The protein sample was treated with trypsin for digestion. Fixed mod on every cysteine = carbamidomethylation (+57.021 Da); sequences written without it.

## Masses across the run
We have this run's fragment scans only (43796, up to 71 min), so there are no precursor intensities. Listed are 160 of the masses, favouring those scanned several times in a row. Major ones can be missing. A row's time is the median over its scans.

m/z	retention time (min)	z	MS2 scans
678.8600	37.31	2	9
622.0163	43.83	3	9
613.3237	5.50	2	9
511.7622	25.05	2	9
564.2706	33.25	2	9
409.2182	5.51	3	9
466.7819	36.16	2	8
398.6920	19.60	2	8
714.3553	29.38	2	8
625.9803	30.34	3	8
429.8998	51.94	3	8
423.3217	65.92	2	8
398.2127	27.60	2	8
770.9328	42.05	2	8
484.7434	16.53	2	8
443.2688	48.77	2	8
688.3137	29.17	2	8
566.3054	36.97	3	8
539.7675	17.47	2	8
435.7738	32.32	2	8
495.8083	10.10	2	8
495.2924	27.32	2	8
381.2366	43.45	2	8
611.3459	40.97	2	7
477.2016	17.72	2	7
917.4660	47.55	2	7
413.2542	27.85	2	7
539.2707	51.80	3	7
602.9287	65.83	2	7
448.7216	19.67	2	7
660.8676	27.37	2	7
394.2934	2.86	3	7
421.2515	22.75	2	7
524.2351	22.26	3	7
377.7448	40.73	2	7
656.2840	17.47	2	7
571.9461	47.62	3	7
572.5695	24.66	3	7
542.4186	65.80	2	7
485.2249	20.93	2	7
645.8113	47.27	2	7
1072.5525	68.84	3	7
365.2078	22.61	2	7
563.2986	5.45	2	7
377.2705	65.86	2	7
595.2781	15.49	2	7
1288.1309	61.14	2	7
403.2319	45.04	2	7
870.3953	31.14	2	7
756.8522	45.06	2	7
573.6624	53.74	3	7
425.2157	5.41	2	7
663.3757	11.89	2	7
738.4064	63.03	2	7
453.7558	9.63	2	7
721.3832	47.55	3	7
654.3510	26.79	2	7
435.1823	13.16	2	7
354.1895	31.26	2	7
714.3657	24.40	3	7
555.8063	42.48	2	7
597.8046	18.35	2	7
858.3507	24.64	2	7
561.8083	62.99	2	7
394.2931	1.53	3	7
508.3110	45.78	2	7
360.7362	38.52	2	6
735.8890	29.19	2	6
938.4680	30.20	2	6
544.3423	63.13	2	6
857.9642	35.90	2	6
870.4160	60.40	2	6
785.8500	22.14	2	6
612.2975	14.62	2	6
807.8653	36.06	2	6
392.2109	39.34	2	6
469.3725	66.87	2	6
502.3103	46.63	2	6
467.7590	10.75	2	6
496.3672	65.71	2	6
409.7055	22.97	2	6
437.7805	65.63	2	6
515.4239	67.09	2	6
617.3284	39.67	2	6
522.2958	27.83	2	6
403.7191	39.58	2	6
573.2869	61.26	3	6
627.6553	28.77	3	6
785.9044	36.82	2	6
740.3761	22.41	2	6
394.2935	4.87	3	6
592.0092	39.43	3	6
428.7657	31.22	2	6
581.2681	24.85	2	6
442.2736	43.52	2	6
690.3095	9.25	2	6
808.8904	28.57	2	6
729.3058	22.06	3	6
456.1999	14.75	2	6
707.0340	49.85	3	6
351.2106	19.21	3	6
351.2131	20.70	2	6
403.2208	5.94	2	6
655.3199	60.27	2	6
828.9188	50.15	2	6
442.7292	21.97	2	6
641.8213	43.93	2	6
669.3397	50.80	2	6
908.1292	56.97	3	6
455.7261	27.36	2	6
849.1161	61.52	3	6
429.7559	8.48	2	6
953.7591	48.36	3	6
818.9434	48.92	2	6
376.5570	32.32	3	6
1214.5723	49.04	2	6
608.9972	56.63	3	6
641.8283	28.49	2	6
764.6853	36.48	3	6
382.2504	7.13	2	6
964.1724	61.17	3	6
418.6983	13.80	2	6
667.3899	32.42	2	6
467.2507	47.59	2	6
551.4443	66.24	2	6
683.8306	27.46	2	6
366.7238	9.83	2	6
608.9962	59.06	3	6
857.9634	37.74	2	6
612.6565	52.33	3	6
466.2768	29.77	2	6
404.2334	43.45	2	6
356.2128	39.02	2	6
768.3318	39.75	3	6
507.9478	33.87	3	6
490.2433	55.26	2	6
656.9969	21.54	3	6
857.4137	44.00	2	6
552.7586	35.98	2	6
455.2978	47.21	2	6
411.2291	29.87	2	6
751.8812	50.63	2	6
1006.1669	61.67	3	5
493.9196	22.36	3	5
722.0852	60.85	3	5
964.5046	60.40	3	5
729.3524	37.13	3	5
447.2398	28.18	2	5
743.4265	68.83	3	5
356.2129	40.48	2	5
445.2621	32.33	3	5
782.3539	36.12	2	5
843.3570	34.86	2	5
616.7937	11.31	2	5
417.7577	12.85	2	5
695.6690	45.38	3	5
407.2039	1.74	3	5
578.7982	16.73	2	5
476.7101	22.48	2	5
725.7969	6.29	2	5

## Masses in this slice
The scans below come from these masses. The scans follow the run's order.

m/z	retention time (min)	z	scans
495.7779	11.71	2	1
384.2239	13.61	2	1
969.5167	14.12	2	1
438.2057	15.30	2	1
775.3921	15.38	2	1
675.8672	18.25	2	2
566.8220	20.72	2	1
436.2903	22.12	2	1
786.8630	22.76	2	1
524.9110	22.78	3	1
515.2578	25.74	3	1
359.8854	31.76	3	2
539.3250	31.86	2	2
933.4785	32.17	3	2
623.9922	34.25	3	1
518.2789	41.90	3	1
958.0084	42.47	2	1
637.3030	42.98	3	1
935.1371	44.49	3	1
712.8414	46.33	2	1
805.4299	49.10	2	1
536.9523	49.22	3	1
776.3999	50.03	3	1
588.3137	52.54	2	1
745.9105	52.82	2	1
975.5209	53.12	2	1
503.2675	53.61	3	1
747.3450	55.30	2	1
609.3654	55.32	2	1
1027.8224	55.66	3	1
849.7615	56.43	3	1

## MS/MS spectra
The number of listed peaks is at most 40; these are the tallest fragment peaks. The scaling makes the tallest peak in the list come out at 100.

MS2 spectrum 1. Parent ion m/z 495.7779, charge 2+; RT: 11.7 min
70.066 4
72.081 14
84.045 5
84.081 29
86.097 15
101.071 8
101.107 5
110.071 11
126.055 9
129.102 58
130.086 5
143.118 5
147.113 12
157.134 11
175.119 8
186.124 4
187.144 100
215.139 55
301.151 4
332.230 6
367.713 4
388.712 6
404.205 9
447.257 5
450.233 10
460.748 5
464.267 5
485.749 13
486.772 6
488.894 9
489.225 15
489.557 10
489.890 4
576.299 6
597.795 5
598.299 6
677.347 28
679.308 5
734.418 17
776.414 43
Peptide call: TLVTEDGKK - 99%
What each peak is:
187.144 → a2
129.102 → y1-H2O
215.139 → b2
776.414 → y7
84.081 → imm. K-NH3
677.347 → y6
86.097 → imm. L/I
72.081 → imm. V
147.113 → y1
486.772 → precursor-H2O++
388.712 → y7++
332.230 → y3
576.299 → y5
101.107 → imm. K
130.086 → y1-NH3
447.257 → y4
84.045 → imm. E-H2O
186.124 → int GK
301.151 → int DGK

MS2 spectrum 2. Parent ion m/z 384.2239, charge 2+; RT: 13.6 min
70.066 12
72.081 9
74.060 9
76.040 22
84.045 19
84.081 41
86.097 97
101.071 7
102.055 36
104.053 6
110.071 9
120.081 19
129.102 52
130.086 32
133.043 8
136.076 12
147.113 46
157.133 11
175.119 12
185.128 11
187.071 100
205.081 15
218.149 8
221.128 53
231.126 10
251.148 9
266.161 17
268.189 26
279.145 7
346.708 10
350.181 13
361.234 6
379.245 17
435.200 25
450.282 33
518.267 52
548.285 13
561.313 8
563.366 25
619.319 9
Peptide call: KHIAIEG - 95%
What each peak is:
187.071 → y2-H2O
86.097 → imm. L/I
84.081 → imm. K-NH3
102.055 → imm. E
450.282 → b4
563.366 → b5
76.040 → y1
84.045 → imm. E-H2O
379.245 → b3
266.161 → b2
205.081 → y2
346.708 → b6++
110.071 → imm. H
361.234 → b3-H2O

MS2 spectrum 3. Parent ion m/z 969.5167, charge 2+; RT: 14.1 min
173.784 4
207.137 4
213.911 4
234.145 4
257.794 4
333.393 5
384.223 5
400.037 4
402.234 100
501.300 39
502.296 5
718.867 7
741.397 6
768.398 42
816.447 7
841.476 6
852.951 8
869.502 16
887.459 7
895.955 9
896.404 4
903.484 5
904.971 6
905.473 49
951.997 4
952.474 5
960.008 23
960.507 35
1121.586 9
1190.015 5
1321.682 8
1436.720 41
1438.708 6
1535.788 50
Peptide call: IRNANTAKHDTVDVPASK picked at isotope +1 - 90%
What each peak is:
402.234 → y4
1535.788 → b14
768.398 → b14++
1436.720 → b13
501.300 → y5
960.507 → precursor-NH3++
960.008 → precursor-H2O++
869.502 → b8
1121.586 → b10
895.955 → b17++
1321.682 → b12
718.867 → b13++
887.459 → b17-NH3++
816.447 → y8
741.397 → b7
384.223 → y4-H2O
903.484 → y17-H2O++
234.145 → y2

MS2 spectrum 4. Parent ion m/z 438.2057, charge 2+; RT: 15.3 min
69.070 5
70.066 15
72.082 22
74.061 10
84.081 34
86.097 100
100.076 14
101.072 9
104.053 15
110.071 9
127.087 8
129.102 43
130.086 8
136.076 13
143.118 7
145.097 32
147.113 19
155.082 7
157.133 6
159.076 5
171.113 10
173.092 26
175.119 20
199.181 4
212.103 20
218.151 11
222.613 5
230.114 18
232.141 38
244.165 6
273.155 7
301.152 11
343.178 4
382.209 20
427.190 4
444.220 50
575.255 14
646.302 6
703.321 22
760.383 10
Peptide call: ATGAMPDGR - 99%
What each peak is:
444.220 → y4
232.141 → y2
145.097 → a2
173.092 → b2
703.321 → y7
175.119 → y1
212.103 → b3-H2O
230.114 → b3
104.053 → imm. M
70.066 → imm. P
575.255 → y5
301.152 → b4
74.061 → imm. T
155.082 → b2-H2O
273.155 → a4
646.302 → y6
222.613 → y4++
159.076 → int TG
427.190 → y4-NH3

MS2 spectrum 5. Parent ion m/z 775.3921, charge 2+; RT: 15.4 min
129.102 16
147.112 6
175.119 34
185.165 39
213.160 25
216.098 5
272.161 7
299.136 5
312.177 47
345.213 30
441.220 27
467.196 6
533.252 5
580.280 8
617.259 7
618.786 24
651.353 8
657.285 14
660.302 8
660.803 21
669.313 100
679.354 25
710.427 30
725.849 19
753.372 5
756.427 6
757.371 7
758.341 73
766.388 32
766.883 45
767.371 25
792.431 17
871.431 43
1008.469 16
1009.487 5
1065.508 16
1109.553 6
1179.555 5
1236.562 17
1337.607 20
Peptide call: VITGNGHITTDEHR - 99%
What each peak is:
669.313 → y12++
758.341 → y6
312.177 → y2
766.883 → precursor-NH3++
871.431 → y7
185.165 → a2
175.119 → y1
766.388 → precursor-H2O++
441.220 → y3
213.160 → b2
679.354 → b7
618.786 → y11++
660.803 → y12-NH3++
1337.607 → y12
725.849 → y13++
792.431 → b8
1236.562 → y11
1065.508 → y9
1008.469 → y8
657.285 → y5
651.353 → a7
660.302 → y12-H2O++
272.161 → int ITG
1109.553 → b11
533.252 → y9++
1179.555 → y10

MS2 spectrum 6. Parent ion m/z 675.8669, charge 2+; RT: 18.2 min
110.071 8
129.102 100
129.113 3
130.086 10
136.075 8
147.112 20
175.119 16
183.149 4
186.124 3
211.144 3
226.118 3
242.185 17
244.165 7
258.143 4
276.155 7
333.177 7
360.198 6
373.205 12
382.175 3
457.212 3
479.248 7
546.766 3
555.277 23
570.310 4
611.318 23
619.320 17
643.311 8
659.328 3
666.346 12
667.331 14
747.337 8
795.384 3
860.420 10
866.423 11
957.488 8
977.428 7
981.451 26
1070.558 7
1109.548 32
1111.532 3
Peptide call: LKKDAEGYLGEK - 99%
What each peak is:
129.102 → y1-H2O
1109.548 → y10
981.451 → y9
555.277 → y10++
147.112 → y1
242.185 → b2
619.320 → y11++
666.346 → y6
866.423 → y8
130.086 → y1-NH3
136.075 → imm. Y
276.155 → y2
333.177 → y3
258.143 → y2-H2O
795.384 → y7
546.766 → y10-NH3++

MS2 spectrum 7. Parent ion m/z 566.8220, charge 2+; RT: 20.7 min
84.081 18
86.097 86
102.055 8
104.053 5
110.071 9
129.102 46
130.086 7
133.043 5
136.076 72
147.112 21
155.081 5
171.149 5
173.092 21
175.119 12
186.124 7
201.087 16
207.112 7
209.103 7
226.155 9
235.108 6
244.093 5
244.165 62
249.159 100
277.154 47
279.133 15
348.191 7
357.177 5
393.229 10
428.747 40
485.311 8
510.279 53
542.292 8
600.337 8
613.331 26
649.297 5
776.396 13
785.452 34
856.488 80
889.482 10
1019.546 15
Peptide call: IYAGKDQLPK - 99%
What each peak is:
249.159 → a2
86.097 → imm. L/I
856.488 → y8
136.076 → imm. Y
244.165 → y2
510.279 → y9++
277.154 → b2
129.102 → y1-H2O
428.747 → y8++
785.452 → y7
147.112 → y1
84.081 → imm. K-NH3
1019.546 → y9
776.396 → b7
393.229 → y7++
889.482 → b8
226.155 → y2-H2O
600.337 → y5
485.311 → y4
186.124 → int GK
207.112 → int YA-CO
348.191 → b3
130.086 → y1-NH3
235.108 → int YA
244.093 → int DQ
357.177 → int DQL

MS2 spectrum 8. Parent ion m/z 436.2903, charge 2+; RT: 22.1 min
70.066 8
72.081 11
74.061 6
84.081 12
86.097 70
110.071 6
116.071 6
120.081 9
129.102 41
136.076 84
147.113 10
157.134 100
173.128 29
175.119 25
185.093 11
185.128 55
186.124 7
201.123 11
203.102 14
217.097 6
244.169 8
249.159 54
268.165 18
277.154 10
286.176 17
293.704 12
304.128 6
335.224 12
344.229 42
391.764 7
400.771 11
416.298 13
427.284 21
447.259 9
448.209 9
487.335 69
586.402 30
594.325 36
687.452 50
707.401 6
Peptide call: ALTVAIKR - 99%
What each peak is:
157.134 → a2
86.097 → imm. L/I
487.335 → y4
185.128 → b2
687.452 → y6
344.229 → y6++
586.402 → y5
173.128 → int TV-CO
175.119 → y1
427.284 → precursor-H2O++
268.165 → b3-H2O
286.176 → b3
416.298 → y3
335.224 → y6-H2O++
293.704 → y5++
84.081 → imm. K-NH3
400.771 → y7++
201.123 → int TV
72.081 → imm. V
244.169 → y4++
391.764 → y7-H2O++
74.061 → imm. T

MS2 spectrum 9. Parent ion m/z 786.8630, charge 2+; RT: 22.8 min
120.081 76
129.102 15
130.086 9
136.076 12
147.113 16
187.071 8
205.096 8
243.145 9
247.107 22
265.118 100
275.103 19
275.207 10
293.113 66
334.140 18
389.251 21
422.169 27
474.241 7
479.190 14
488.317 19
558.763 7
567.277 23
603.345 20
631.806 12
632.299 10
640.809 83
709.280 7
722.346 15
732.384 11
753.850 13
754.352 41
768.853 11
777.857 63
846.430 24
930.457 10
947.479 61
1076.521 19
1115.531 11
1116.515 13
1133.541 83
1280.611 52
Peptide call: EYFGETNEDVNKK - 99%
What each peak is:
265.118 → a2
1133.541 → y10
640.809 → y11++
120.081 → imm. F
293.113 → b2
777.857 → precursor-H2O++
947.479 → y8
1280.611 → y11
422.169 → b3-H2O
846.430 → y7
567.277 → y10++
389.251 → y3
603.345 → y5
1076.521 → y9
488.317 → y4
275.103 → b2-H2O
334.140 → int FGE
147.113 → y1
722.346 → y12++
129.102 → y1-H2O
479.190 → b4-H2O
1116.515 → y10-NH3
136.076 → imm. Y
631.806 → y11-H2O++
732.384 → y6
1115.531 → y10-H2O
275.207 → y2
930.457 → y8-NH3
632.299 → y11-NH3++
130.086 → y1-NH3
243.145 → int NK
205.096 → int FG
187.071 → int GE
709.280 → b6-H2O
474.241 → y8++
558.763 → y10-NH3++

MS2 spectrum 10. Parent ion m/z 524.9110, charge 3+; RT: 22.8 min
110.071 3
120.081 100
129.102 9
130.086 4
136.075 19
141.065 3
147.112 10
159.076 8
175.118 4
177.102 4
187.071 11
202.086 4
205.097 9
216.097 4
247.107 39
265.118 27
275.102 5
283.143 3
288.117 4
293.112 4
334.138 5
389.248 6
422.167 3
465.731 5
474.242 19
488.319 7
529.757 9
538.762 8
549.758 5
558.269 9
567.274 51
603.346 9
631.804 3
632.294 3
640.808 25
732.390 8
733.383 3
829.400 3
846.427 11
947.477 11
Same neutral mass as scan 9, at another charge and at about the same time. Recurring here: that scan's y4, y5, y6, y7, y8, y8++, y10++ and y11++.
Peptide call: EYFGETNEDVNKK - 99%
What each peak is:
120.081 → imm. F
567.274 → y10++
265.118 → a2
640.808 → y11++
474.242 → y8++
136.075 → imm. Y
187.071 → int GE
947.477 → y8
846.427 → y7
147.112 → y1
205.097 → int FG
129.102 → y1-H2O
529.757 → y9-H2O++
558.269 → y10-H2O++
603.346 → y5
732.390 → y6
538.762 → y9++
159.076 → int GE-CO
488.319 → y4
389.248 → y3
275.102 → b2-H2O
334.138 → int FGE
465.731 → y8-NH3++
177.102 → int FG-CO
293.112 → b2
216.097 → int TN
130.086 → y1-NH3
288.117 → int GET
422.167 → b3-H2O
632.294 → y11-NH3++
829.400 → y7-NH3
631.804 → y11-H2O++

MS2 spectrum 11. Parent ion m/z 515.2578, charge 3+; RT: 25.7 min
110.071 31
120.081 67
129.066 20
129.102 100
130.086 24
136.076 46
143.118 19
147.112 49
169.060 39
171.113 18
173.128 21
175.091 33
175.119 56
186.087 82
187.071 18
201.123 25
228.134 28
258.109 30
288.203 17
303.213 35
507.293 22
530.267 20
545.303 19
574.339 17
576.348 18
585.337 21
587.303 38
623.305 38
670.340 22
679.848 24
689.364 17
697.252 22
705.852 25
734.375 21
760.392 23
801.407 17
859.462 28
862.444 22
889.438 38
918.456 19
Peptide call: unidentified

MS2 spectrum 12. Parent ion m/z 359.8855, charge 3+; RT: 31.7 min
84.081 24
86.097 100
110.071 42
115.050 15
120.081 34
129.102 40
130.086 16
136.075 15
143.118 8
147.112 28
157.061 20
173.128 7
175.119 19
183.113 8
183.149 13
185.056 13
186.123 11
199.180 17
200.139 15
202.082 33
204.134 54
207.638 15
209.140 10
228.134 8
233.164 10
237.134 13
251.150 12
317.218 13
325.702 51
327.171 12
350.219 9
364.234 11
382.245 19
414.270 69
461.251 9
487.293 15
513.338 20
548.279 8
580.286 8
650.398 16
Peptide call: SNIIHVPIGK - 99%
What each peak is:
86.097 → imm. L/I
414.270 → y4
204.134 → y2
325.702 → y6++
110.071 → imm. H
129.102 → y1-H2O
202.082 → b2
147.112 → y1
84.081 → imm. K-NH3
513.338 → y5
382.245 → y7++
130.086 → y1-NH3
650.398 → y6
200.139 → int NI-CO
207.638 → y4++
487.293 → y9-NH3++
237.134 → int HV
185.056 → b2-NH3
317.218 → y3
251.150 → int IH
186.123 → y2-H2O
364.234 → int IIH
209.140 → int HV-CO
350.219 → int IHV
548.279 → b5-NH3
228.134 → int NI

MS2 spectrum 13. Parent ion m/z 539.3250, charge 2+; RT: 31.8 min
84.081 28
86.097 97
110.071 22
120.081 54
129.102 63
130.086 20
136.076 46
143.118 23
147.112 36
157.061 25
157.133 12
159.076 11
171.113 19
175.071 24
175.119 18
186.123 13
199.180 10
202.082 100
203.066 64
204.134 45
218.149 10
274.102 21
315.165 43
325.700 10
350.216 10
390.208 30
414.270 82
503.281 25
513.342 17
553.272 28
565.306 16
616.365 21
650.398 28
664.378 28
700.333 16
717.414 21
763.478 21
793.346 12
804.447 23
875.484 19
Same neutral mass as scan 12, in a different charge state and at about the same time. The peaks in common include scan 12's b2, y1, y2, y4, y5, y6 and y6++.
Peptide call: SNIIHVPIGK - 99%
What each peak is:
202.082 → b2
86.097 → imm. L/I
414.270 → y4
129.102 → y1-H2O
204.134 → y2
315.165 → b3
147.112 → y1
650.398 → y6
664.378 → b6
84.081 → imm. K-NH3
143.118 → int IG-CO
110.071 → imm. H
763.478 → y7
130.086 → y1-NH3
171.113 → int IG
513.342 → y5
565.306 → b5
186.123 → y2-H2O
350.216 → int IHV
325.700 → y6++

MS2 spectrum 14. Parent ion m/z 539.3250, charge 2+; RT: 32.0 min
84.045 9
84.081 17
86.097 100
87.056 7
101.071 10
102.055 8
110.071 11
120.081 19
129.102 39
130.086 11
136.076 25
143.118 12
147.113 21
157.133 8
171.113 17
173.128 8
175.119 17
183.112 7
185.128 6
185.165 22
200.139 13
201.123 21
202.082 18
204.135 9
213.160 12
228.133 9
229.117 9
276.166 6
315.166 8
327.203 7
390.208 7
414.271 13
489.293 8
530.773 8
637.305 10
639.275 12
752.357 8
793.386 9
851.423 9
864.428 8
Same precursor as scan 13 and at about the same time. The peaks in common include that scan's b2, b3, y1, y2 and y4.
Peptide call: SNIIHVPIGK - 99%
What each peak is:
86.097 → imm. L/I
129.102 → y1-H2O
147.113 → y1
202.082 → b2
84.081 → imm. K-NH3
414.271 → y4
130.086 → y1-NH3
110.071 → imm. H
204.135 → y2
315.166 → b3
87.056 → imm. N

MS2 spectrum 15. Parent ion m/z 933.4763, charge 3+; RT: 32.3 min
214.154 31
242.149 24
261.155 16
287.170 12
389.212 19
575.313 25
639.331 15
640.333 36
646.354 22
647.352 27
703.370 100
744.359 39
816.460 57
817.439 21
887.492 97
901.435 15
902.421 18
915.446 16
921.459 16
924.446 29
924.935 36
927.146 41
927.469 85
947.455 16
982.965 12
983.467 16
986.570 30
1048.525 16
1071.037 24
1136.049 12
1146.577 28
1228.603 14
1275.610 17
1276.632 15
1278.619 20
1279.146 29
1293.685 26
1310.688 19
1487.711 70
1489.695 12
Peptide call: QLTGKEPSKNLNPDECVALGASVQGGK picked at isotope +1 - 70%; or QLTGKEPSKNLN[Deamidated]PDECVALGASVQGGK - 10%; or QLTGKEPSKN[Deamidated]LNPDECVALGASVQGGK - 10%
A deamidated peptide is hard to tell from a heavier isotope of the unmodified one.
What each peak is for the leading candidate:
703.370 → y8
887.492 → y10
927.469 → precursor-NH3+++
1487.711 → y15
816.460 → y9
744.359 → y15++
640.333 → b6-NH3
214.154 → a2
647.352 → y7 iso1
1293.685 → b12-NH3
575.313 → y6
242.149 → b2
1071.037 → y21++
646.354 → y7
389.212 → y4
983.467 → b18-NH3++ iso1
261.155 → y3
947.455 → b17-NH3++
982.965 → b18-NH3++
287.170 → int TGK

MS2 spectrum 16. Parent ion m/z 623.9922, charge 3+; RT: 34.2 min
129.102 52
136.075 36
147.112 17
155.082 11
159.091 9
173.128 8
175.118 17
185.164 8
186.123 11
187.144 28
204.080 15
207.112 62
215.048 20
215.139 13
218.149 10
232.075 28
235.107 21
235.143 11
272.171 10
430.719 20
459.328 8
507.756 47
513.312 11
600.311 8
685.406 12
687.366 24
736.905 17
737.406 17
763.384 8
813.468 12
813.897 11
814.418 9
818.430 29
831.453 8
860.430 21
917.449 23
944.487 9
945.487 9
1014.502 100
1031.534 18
Peptide call: SFYVGDELKQEDIKAK - 90%
What each peak is:
207.112 → a2
129.102 → y1-H2O
136.075 → imm. Y
818.430 → y14++
687.366 → y12++
235.107 → b2
147.112 → y1
736.905 → y13++
737.406 → y13++ iso1
218.149 → y2
831.453 → y7
459.328 → y4

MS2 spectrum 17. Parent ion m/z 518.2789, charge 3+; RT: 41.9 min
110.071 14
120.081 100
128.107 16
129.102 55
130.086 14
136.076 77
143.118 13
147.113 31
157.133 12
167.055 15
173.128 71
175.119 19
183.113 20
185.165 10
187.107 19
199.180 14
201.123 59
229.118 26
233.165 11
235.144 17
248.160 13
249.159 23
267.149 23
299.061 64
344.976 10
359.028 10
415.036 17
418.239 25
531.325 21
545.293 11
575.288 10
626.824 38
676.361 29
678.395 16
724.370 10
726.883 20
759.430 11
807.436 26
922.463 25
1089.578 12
Peptide call: VTVYDEVQKEITK picked at isotope +1 - 99%
What each peak is:
136.076 → imm. Y
173.128 → a2
201.123 → b2
129.102 → y1-H2O
626.824 → y10++
147.113 → y1
676.361 → y11++
726.883 → y12++
183.113 → b2-H2O
130.086 → y1-NH3
248.160 → y2
1089.578 → y9
545.293 → y9++

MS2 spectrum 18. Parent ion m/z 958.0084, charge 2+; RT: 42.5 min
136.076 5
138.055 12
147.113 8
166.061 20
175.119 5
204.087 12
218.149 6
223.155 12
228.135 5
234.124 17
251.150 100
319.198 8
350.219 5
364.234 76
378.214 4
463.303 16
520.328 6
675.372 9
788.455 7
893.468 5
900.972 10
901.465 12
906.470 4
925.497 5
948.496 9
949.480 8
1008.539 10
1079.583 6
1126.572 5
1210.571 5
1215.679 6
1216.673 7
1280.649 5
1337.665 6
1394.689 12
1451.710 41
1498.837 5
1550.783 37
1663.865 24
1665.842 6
Peptide call: IHIVGGGSNAGYLNELTAK picked at isotope +1 - 99%
What each peak is:
251.150 → b2
364.234 → b3
1451.710 → y15
1550.783 → y16
1663.865 → y17
463.303 → b4
223.155 → a2
1394.689 → y14
1008.539 → y9
900.972 → y18++
948.496 → precursor-H2O++
675.372 → y6
319.198 → y3
147.113 → y1
788.455 → y7
1337.665 → y13
218.149 → y2
1079.583 → y10
520.328 → b5
136.076 → imm. Y
1280.649 → y12
1126.572 → b12
228.135 → int LN
350.219 → int HIV
906.470 → b10

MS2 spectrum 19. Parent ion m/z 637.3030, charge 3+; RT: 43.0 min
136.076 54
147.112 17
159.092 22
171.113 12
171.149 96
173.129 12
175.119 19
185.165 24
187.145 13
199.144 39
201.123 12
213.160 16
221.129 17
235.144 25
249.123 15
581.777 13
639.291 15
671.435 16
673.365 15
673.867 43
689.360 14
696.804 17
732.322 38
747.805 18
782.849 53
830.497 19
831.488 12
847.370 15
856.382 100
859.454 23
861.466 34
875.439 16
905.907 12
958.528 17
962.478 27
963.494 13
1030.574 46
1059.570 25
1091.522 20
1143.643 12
Peptide call: VVFTADDAEAW[Oxidation]AERGEK - 40%
What each peak is:
856.382 → y15++
171.149 → a2
782.849 → y14++
199.144 → b2
732.322 → y13++
962.478 → y8
159.092 → imm. W
1091.522 → y9
221.129 → int FT-CO
696.804 → y12++
147.112 → y1
639.291 → y11++
249.123 → int FT
847.370 → y15-H2O++
689.360 → y6
581.777 → y10++
905.907 → y16++

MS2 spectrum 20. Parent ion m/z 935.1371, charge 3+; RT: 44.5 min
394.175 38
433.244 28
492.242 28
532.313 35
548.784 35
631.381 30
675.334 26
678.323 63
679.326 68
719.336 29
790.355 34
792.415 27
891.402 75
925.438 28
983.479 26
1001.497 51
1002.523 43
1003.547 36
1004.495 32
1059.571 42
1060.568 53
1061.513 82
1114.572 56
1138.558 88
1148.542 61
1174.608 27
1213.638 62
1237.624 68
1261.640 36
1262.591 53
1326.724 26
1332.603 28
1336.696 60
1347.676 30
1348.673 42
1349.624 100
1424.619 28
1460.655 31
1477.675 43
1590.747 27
Peptide call: DLGTQKEQTIVIQSNSGLTDEEIER - 99%
What each peak is:
1349.624 → y12
1061.513 → y9
891.402 → y7
1213.638 → b11
1148.542 → y10
1114.572 → b10
1262.591 → y11
1001.497 → b9
1477.675 → y13
548.784 → b10-H2O++
790.355 → y6
1004.495 → y8
1460.655 → y13-NH3
492.242 → b9-H2O++
1332.603 → y12-NH3
1590.747 → y14
675.334 → y5
983.479 → b9-H2O
1326.724 → b12

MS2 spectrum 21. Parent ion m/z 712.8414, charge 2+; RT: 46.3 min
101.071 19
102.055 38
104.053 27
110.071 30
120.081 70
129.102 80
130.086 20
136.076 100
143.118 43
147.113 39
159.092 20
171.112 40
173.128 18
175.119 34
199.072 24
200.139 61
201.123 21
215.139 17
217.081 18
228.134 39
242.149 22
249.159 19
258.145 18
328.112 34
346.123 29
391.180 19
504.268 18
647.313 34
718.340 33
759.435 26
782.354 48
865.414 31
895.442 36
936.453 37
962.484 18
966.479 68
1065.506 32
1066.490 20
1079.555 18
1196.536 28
Peptide call: ESEIALYDIDEK - 99%
What each peak is:
136.076 → imm. Y
129.102 → y1-H2O
966.479 → y8
782.354 → y6
147.113 → y1
102.055 → a1
895.442 → y7
328.112 → b3-H2O
346.123 → b3
199.072 → b2-H2O
130.086 → y1-NH3
391.180 → y3
504.268 → y4
1079.555 → y9
258.145 → y2-H2O
217.081 → b2

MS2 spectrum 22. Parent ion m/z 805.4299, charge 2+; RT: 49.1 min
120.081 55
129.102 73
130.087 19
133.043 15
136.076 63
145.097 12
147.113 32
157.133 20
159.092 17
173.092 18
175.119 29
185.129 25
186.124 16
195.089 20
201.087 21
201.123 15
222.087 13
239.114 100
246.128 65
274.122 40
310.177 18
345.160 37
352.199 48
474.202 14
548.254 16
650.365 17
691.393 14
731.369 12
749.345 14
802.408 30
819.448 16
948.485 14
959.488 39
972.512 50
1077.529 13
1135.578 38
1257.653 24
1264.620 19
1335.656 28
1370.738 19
Peptide call: THLANLPLYYEFK picked at isotope +1 - 85%
What each peak is:
239.114 → b2
129.102 → y1-H2O
136.076 → imm. Y
120.081 → imm. F
352.199 → b3
959.488 → y7
147.113 → y1
1257.653 → y10
130.087 → y1-NH3
1370.738 → y11
650.365 → b6
749.345 → y5

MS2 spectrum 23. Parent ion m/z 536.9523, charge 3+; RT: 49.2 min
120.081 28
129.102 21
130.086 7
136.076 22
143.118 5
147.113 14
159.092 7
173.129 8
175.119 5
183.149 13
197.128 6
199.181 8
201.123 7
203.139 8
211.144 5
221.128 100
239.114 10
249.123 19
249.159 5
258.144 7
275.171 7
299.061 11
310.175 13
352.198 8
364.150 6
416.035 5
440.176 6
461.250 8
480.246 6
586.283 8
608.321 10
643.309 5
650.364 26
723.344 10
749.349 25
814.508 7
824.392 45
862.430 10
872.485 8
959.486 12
Peptide call: THLANLPLYYEFK - 99%
What each peak is:
120.081 → imm. F
650.364 → b6
749.349 → y5
136.076 → imm. Y
129.102 → y1-H2O
147.113 → y1
959.486 → y7
239.114 → b2
862.430 → y6
586.283 → y4
352.198 → b3
130.086 → y1-NH3
480.246 → y7++
Probably co-isolated: TFTDFWQK, charge 2, m/z 536.76; its peaks: b2 249.123, y2 275.171, y3 461.250, y4 608.321, y5 723.344, y6 824.392

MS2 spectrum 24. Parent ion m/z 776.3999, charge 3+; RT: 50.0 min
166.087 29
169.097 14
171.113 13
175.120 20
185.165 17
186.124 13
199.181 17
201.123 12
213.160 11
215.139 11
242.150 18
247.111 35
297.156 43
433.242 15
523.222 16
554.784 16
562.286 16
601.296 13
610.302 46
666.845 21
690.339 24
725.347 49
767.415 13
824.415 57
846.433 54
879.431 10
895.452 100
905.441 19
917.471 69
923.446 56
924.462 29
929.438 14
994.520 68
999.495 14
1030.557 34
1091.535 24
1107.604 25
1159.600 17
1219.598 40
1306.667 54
Peptide call: YGLGSKDTTPAQIVAVYENTAK picked at isotope +1 - 90%
What each peak is:
895.452 → y8
994.520 → y9
824.415 → y7
923.446 → b9
725.347 → y6
610.302 → b12++
297.156 → int PAQ
1219.598 → b12
1107.604 → y10
1091.535 → b11
666.845 → b13++
905.441 → b9-H2O
242.150 → int QI
185.165 → int IV-CO
562.286 → y5
433.242 → y4
169.097 → int PA
171.113 → int GL
601.296 → b12-H2O++
201.123 → y2-NH3
213.160 → int IV

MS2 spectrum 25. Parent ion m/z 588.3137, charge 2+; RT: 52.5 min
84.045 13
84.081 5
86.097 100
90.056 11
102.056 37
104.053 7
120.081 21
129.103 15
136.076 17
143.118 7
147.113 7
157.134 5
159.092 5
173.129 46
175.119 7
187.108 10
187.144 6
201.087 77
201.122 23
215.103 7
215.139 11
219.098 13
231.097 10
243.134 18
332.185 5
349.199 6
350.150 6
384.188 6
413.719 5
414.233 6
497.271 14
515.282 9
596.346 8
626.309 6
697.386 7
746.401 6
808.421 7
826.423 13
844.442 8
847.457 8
Peptide call: TVGSGIVTEIEA - 90%
What each peak is:
86.097 → imm. L/I
201.087 → y2-H2O
173.129 → a2
102.056 → imm. E
201.122 → b2
243.134 → int EI
497.271 → b6-H2O
219.098 → y2
84.045 → imm. E-H2O
826.423 → b9-H2O
215.139 → int EI-CO
90.056 → y1
231.097 → int TE
515.282 → b6
596.346 → b7-H2O
844.442 → b9
697.386 → b8-H2O
384.188 → b5-H2O
332.185 → y3

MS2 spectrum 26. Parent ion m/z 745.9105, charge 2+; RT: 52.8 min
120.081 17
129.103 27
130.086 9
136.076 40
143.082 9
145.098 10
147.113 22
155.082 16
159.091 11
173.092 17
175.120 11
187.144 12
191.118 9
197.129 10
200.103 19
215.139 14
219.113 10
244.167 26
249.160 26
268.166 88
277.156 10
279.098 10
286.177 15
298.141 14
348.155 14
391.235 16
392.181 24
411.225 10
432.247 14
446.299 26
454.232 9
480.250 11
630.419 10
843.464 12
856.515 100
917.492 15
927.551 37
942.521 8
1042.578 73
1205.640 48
Peptide call: ATLYDAPEAISLVK - 99%
What each peak is:
856.515 → y8
268.166 → b3-H2O
1042.578 → y10
1205.640 → y11
136.076 → imm. Y
927.551 → y9
129.103 → y1-H2O
249.160 → int LY-CO
446.299 → y4
392.181 → int LYD
147.113 → y1
173.092 → b2
155.082 → b2-H2O
286.177 → b3
215.139 → int TL
298.141 → int APE
187.144 → int TL-CO
277.156 → int LY
630.419 → y6
411.225 → int PEAI
279.098 → int YD
145.098 → a2
197.129 → int TL-H2O
130.086 → y1-NH3

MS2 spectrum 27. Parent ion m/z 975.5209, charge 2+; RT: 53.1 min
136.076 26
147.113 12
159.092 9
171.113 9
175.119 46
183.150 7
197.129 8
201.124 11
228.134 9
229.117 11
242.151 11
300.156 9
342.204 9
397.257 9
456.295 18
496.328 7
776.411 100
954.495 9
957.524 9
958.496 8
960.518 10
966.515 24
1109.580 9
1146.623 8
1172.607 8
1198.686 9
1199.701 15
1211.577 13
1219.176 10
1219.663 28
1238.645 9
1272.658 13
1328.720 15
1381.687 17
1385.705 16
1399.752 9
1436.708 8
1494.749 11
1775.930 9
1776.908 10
Peptide call: IGLDYVSCSPFRVPIAR - 90%
What each peak is:
776.411 → y13++
175.119 → y1
136.076 → imm. Y
966.515 → precursor-H2O++
456.295 → y4
1272.658 → y11-NH3
1494.749 → b13
229.117 → int LD
201.124 → int LD-CO
171.113 → b2
1775.930 → b16
197.129 → int VP

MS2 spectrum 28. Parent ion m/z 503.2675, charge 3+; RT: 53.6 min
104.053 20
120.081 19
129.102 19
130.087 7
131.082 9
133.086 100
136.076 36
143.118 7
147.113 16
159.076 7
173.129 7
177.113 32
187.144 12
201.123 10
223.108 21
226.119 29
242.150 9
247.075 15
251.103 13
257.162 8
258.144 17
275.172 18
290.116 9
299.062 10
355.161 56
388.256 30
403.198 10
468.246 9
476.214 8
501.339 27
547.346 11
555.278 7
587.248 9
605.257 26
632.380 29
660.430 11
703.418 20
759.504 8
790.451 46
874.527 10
Peptide call: YSPQEISAMILQK - 99%
What each peak is:
355.161 → int PQE
790.451 → y7
136.076 → imm. Y
388.256 → y3
226.119 → int PQ
632.380 → y5
501.339 → y4
605.257 → b5
223.108 → a2
104.053 → imm. M
703.418 → y6
129.102 → y1-H2O
275.172 → y2
258.144 → y2-NH3
147.113 → y1
251.103 → b2
201.123 → int IS
403.198 → int ISAM
468.246 → int PQEI
131.082 → int SA-CO
242.150 → int LQ
587.248 → b5-H2O
290.116 → int SAM
476.214 → b4
257.162 → y2-H2O
173.129 → int IS-CO
555.278 → int PQEIS
130.087 → y1-NH3
159.076 → int SA

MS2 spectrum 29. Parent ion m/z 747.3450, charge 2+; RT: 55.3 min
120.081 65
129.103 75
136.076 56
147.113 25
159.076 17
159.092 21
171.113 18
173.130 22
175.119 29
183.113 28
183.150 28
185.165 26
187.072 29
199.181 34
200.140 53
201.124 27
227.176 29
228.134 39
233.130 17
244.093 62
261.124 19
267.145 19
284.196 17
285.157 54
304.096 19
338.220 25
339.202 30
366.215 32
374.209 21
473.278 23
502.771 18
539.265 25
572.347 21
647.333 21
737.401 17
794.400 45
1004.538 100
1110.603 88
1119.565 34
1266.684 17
Peptide call: DAGMDPIFQLACR - 99%
What each peak is:
1004.538 → y8
120.081 → imm. F
244.093 → b3
794.400 → y6
1119.565 → y9
175.119 → y1
187.072 → b2
647.333 → y5
304.096 → int GMD
502.771 → y8++
159.076 → a2
Probably co-isolated: QVGVPYIVVFMNK, charge 2, m/z 747.41; its peaks: y1 147.113, b2 228.134, b3 285.157, y4 539.265, y6 737.401, y9 1110.603

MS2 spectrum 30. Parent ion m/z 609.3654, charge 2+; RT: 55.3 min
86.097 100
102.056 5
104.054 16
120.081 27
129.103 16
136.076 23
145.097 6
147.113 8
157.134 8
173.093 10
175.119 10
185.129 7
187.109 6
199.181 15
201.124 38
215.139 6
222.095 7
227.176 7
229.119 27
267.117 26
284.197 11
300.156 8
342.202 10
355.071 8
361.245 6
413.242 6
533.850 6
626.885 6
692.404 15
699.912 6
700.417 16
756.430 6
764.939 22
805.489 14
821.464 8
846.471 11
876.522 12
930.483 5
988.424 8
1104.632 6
Peptide call: IDLAISMITLK - 99%
What each peak is:
86.097 → imm. L/I
201.124 → a2
229.119 → b2
104.054 → imm. M
129.103 → y1-H2O
692.404 → y6
805.489 → y7
876.522 → y8
342.202 → b3
157.134 → int LA-CO
147.113 → y1
300.156 → int DLA
185.129 → int LA
413.242 → b4
1104.632 → y10
215.139 → int IT
361.245 → y3

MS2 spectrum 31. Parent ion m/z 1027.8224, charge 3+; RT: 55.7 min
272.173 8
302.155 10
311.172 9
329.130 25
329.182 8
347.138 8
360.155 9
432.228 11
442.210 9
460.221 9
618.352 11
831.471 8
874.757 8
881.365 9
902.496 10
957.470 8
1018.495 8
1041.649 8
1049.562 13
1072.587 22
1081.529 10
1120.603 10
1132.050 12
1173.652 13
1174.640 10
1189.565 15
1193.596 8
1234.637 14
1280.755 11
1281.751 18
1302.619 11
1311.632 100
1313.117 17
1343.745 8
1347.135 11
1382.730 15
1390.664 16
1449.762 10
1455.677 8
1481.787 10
Peptide call: MGLSAPFDTFTGDYESKNAFANVASELAK - 99%
What each peak is:
1311.632 → y24++
1390.664 → y26++
1189.565 → y22++
1234.637 → y12
1049.562 → y10
1132.050 → y21++
1302.619 → y24-H2O++
1347.135 → y25++
432.228 → a5
618.352 → y6
902.496 → y9
1081.529 → y20++
302.155 → b3
1449.762 → y14
1120.603 → y11
460.221 → b5
360.155 → int PFD
442.210 → b5-H2O
831.471 → y8
329.182 → int GLSA
957.470 → y18++

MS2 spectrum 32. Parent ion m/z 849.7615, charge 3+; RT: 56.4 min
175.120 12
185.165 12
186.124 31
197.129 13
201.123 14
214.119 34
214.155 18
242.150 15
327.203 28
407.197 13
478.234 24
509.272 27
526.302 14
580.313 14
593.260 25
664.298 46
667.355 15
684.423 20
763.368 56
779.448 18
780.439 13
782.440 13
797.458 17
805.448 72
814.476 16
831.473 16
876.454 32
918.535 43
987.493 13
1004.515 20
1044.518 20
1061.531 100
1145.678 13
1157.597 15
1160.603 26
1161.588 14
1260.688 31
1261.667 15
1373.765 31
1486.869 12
Peptide call: QIANVASISASDETVGQLVADAMEK - 99%
What each peak is:
1061.531 → y10
763.368 → y7
664.298 → y6
214.119 → int NV
876.454 → y8
186.124 → int NV-CO
509.272 → b5-NH3
1160.603 → y11
593.260 → y5
478.234 → y4
1004.515 → y9
1044.518 → y10-NH3
779.448 → b8-H2O
214.155 → a2
797.458 → b8
1261.667 → y12
1157.597 → b12
242.150 → b2
526.302 → b5
580.313 → b6-NH3
201.123 → int SI
987.493 → y9-NH3
407.197 → y3
780.439 → b8-NH3

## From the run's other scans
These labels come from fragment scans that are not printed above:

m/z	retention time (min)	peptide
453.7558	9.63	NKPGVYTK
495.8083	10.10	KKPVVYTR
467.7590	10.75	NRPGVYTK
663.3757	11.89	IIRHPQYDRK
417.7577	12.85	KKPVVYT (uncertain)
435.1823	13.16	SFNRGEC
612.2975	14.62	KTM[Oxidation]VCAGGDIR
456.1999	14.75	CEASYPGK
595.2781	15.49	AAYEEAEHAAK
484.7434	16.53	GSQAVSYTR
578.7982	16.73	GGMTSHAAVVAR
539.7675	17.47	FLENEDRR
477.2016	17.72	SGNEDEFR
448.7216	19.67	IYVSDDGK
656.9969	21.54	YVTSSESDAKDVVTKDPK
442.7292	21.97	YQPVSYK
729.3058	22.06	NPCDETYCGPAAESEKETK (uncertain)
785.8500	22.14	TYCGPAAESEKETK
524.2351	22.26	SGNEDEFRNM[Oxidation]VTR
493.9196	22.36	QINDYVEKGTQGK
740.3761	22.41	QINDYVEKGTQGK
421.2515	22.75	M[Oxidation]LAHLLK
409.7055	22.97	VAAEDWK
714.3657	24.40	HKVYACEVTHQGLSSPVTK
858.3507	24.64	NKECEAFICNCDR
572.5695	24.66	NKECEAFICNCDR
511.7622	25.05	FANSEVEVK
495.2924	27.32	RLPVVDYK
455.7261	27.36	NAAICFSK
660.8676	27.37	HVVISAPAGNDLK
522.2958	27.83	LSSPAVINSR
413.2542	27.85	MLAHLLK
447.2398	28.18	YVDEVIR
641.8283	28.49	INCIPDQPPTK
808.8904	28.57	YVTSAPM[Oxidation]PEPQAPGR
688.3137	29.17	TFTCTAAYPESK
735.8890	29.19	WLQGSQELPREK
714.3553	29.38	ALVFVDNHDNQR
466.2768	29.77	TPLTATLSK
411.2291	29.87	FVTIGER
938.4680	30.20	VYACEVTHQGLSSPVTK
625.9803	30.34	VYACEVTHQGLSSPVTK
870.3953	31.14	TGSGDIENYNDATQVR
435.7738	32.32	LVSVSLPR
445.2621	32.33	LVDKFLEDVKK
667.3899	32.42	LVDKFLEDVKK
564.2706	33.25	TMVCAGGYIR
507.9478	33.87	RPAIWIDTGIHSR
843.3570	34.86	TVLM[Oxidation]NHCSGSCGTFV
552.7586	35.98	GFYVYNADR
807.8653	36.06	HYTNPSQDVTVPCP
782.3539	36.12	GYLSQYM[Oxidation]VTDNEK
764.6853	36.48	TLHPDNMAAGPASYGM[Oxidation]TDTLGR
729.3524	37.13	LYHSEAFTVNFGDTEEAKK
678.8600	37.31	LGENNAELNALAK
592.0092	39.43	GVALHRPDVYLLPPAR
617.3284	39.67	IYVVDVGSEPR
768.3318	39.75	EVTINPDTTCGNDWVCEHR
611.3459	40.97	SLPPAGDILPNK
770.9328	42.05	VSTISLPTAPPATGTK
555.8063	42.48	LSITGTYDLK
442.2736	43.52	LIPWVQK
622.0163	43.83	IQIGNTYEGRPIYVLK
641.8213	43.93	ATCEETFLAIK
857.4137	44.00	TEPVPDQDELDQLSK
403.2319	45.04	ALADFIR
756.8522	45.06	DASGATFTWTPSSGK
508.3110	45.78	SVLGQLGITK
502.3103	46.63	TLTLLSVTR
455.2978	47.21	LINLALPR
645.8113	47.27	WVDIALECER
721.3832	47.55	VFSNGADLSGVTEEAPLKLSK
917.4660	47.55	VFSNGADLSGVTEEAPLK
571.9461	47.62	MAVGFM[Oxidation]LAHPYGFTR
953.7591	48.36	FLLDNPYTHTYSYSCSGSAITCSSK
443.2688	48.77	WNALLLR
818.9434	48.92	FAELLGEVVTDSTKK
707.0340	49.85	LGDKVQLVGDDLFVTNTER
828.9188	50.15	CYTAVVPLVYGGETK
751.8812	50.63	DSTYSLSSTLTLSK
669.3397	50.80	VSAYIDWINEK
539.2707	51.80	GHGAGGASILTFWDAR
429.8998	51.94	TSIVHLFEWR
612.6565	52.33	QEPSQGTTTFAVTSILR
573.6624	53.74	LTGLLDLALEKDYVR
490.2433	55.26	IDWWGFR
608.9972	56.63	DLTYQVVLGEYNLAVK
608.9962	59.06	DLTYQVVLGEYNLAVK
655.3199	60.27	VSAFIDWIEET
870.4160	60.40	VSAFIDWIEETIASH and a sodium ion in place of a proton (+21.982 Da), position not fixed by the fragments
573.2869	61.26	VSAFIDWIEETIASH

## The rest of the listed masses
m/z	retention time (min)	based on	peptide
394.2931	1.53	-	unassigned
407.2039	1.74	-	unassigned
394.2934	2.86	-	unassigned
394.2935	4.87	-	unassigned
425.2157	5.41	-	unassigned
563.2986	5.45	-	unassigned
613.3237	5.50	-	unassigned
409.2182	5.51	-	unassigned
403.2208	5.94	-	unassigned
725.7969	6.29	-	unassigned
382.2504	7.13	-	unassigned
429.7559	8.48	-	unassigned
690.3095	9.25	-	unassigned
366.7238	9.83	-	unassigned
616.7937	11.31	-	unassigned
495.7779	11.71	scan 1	TLVTEDGKK
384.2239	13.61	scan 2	KHIAIEG
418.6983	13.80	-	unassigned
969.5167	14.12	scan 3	IRNANTAKHDTVDVPASK picked at isotope +1
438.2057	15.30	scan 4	ATGAMPDGR
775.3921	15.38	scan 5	VITGNGHITTDEHR
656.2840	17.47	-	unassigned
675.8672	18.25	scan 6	LKKDAEGYLGEK
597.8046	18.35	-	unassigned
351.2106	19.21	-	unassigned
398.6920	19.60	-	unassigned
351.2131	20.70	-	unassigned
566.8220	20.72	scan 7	IYAGKDQLPK
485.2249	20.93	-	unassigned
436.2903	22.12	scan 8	ALTVAIKR
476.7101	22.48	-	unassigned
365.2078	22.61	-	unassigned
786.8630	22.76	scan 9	EYFGETNEDVNKK
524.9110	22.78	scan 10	EYFGETNEDVNKK
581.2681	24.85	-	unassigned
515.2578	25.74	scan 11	unassigned
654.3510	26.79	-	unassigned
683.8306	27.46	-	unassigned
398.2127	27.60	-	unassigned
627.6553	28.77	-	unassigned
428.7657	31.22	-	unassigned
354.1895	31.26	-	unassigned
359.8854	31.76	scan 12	SNIIHVPIGK
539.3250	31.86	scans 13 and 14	SNIIHVPIGK
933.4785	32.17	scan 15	QLTGKEPSKNLNPDECVALGASVQGGK picked at isotope +1 (uncertain)
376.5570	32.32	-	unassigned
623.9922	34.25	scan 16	SFYVGDELKQEDIKAK
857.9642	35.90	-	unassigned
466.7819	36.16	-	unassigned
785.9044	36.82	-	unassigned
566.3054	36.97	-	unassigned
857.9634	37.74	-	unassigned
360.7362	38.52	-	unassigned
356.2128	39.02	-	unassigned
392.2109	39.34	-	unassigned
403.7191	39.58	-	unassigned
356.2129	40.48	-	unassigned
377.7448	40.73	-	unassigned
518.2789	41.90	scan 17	VTVYDEVQKEITK picked at isotope +1
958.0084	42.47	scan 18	IHIVGGGSNAGYLNELTAK picked at isotope +1
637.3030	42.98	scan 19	VVFTADDAEAW[Oxidation]AERGEK (only a guess)
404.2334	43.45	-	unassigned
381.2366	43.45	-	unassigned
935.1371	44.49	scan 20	DLGTQKEQTIVIQSNSGLTDEEIER
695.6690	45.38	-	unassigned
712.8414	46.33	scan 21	ESEIALYDIDEK
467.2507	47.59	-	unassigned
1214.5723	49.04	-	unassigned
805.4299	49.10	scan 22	THLANLPLYYEFK picked at isotope +1
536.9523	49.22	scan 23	THLANLPLYYEFK
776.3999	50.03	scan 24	YGLGSKDTTPAQIVAVYENTAK picked at isotope +1
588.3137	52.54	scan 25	TVGSGIVTEIEA
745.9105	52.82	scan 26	ATLYDAPEAISLVK
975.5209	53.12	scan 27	IGLDYVSCSPFRVPIAR
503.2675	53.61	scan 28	YSPQEISAMILQK
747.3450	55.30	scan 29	DAGMDPIFQLACR
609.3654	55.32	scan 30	IDLAISMITLK
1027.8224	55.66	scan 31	MGLSAPFDTFTGDYESKNAFANVASELAK
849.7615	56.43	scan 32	QIANVASISASDETVGQLVADAMEK
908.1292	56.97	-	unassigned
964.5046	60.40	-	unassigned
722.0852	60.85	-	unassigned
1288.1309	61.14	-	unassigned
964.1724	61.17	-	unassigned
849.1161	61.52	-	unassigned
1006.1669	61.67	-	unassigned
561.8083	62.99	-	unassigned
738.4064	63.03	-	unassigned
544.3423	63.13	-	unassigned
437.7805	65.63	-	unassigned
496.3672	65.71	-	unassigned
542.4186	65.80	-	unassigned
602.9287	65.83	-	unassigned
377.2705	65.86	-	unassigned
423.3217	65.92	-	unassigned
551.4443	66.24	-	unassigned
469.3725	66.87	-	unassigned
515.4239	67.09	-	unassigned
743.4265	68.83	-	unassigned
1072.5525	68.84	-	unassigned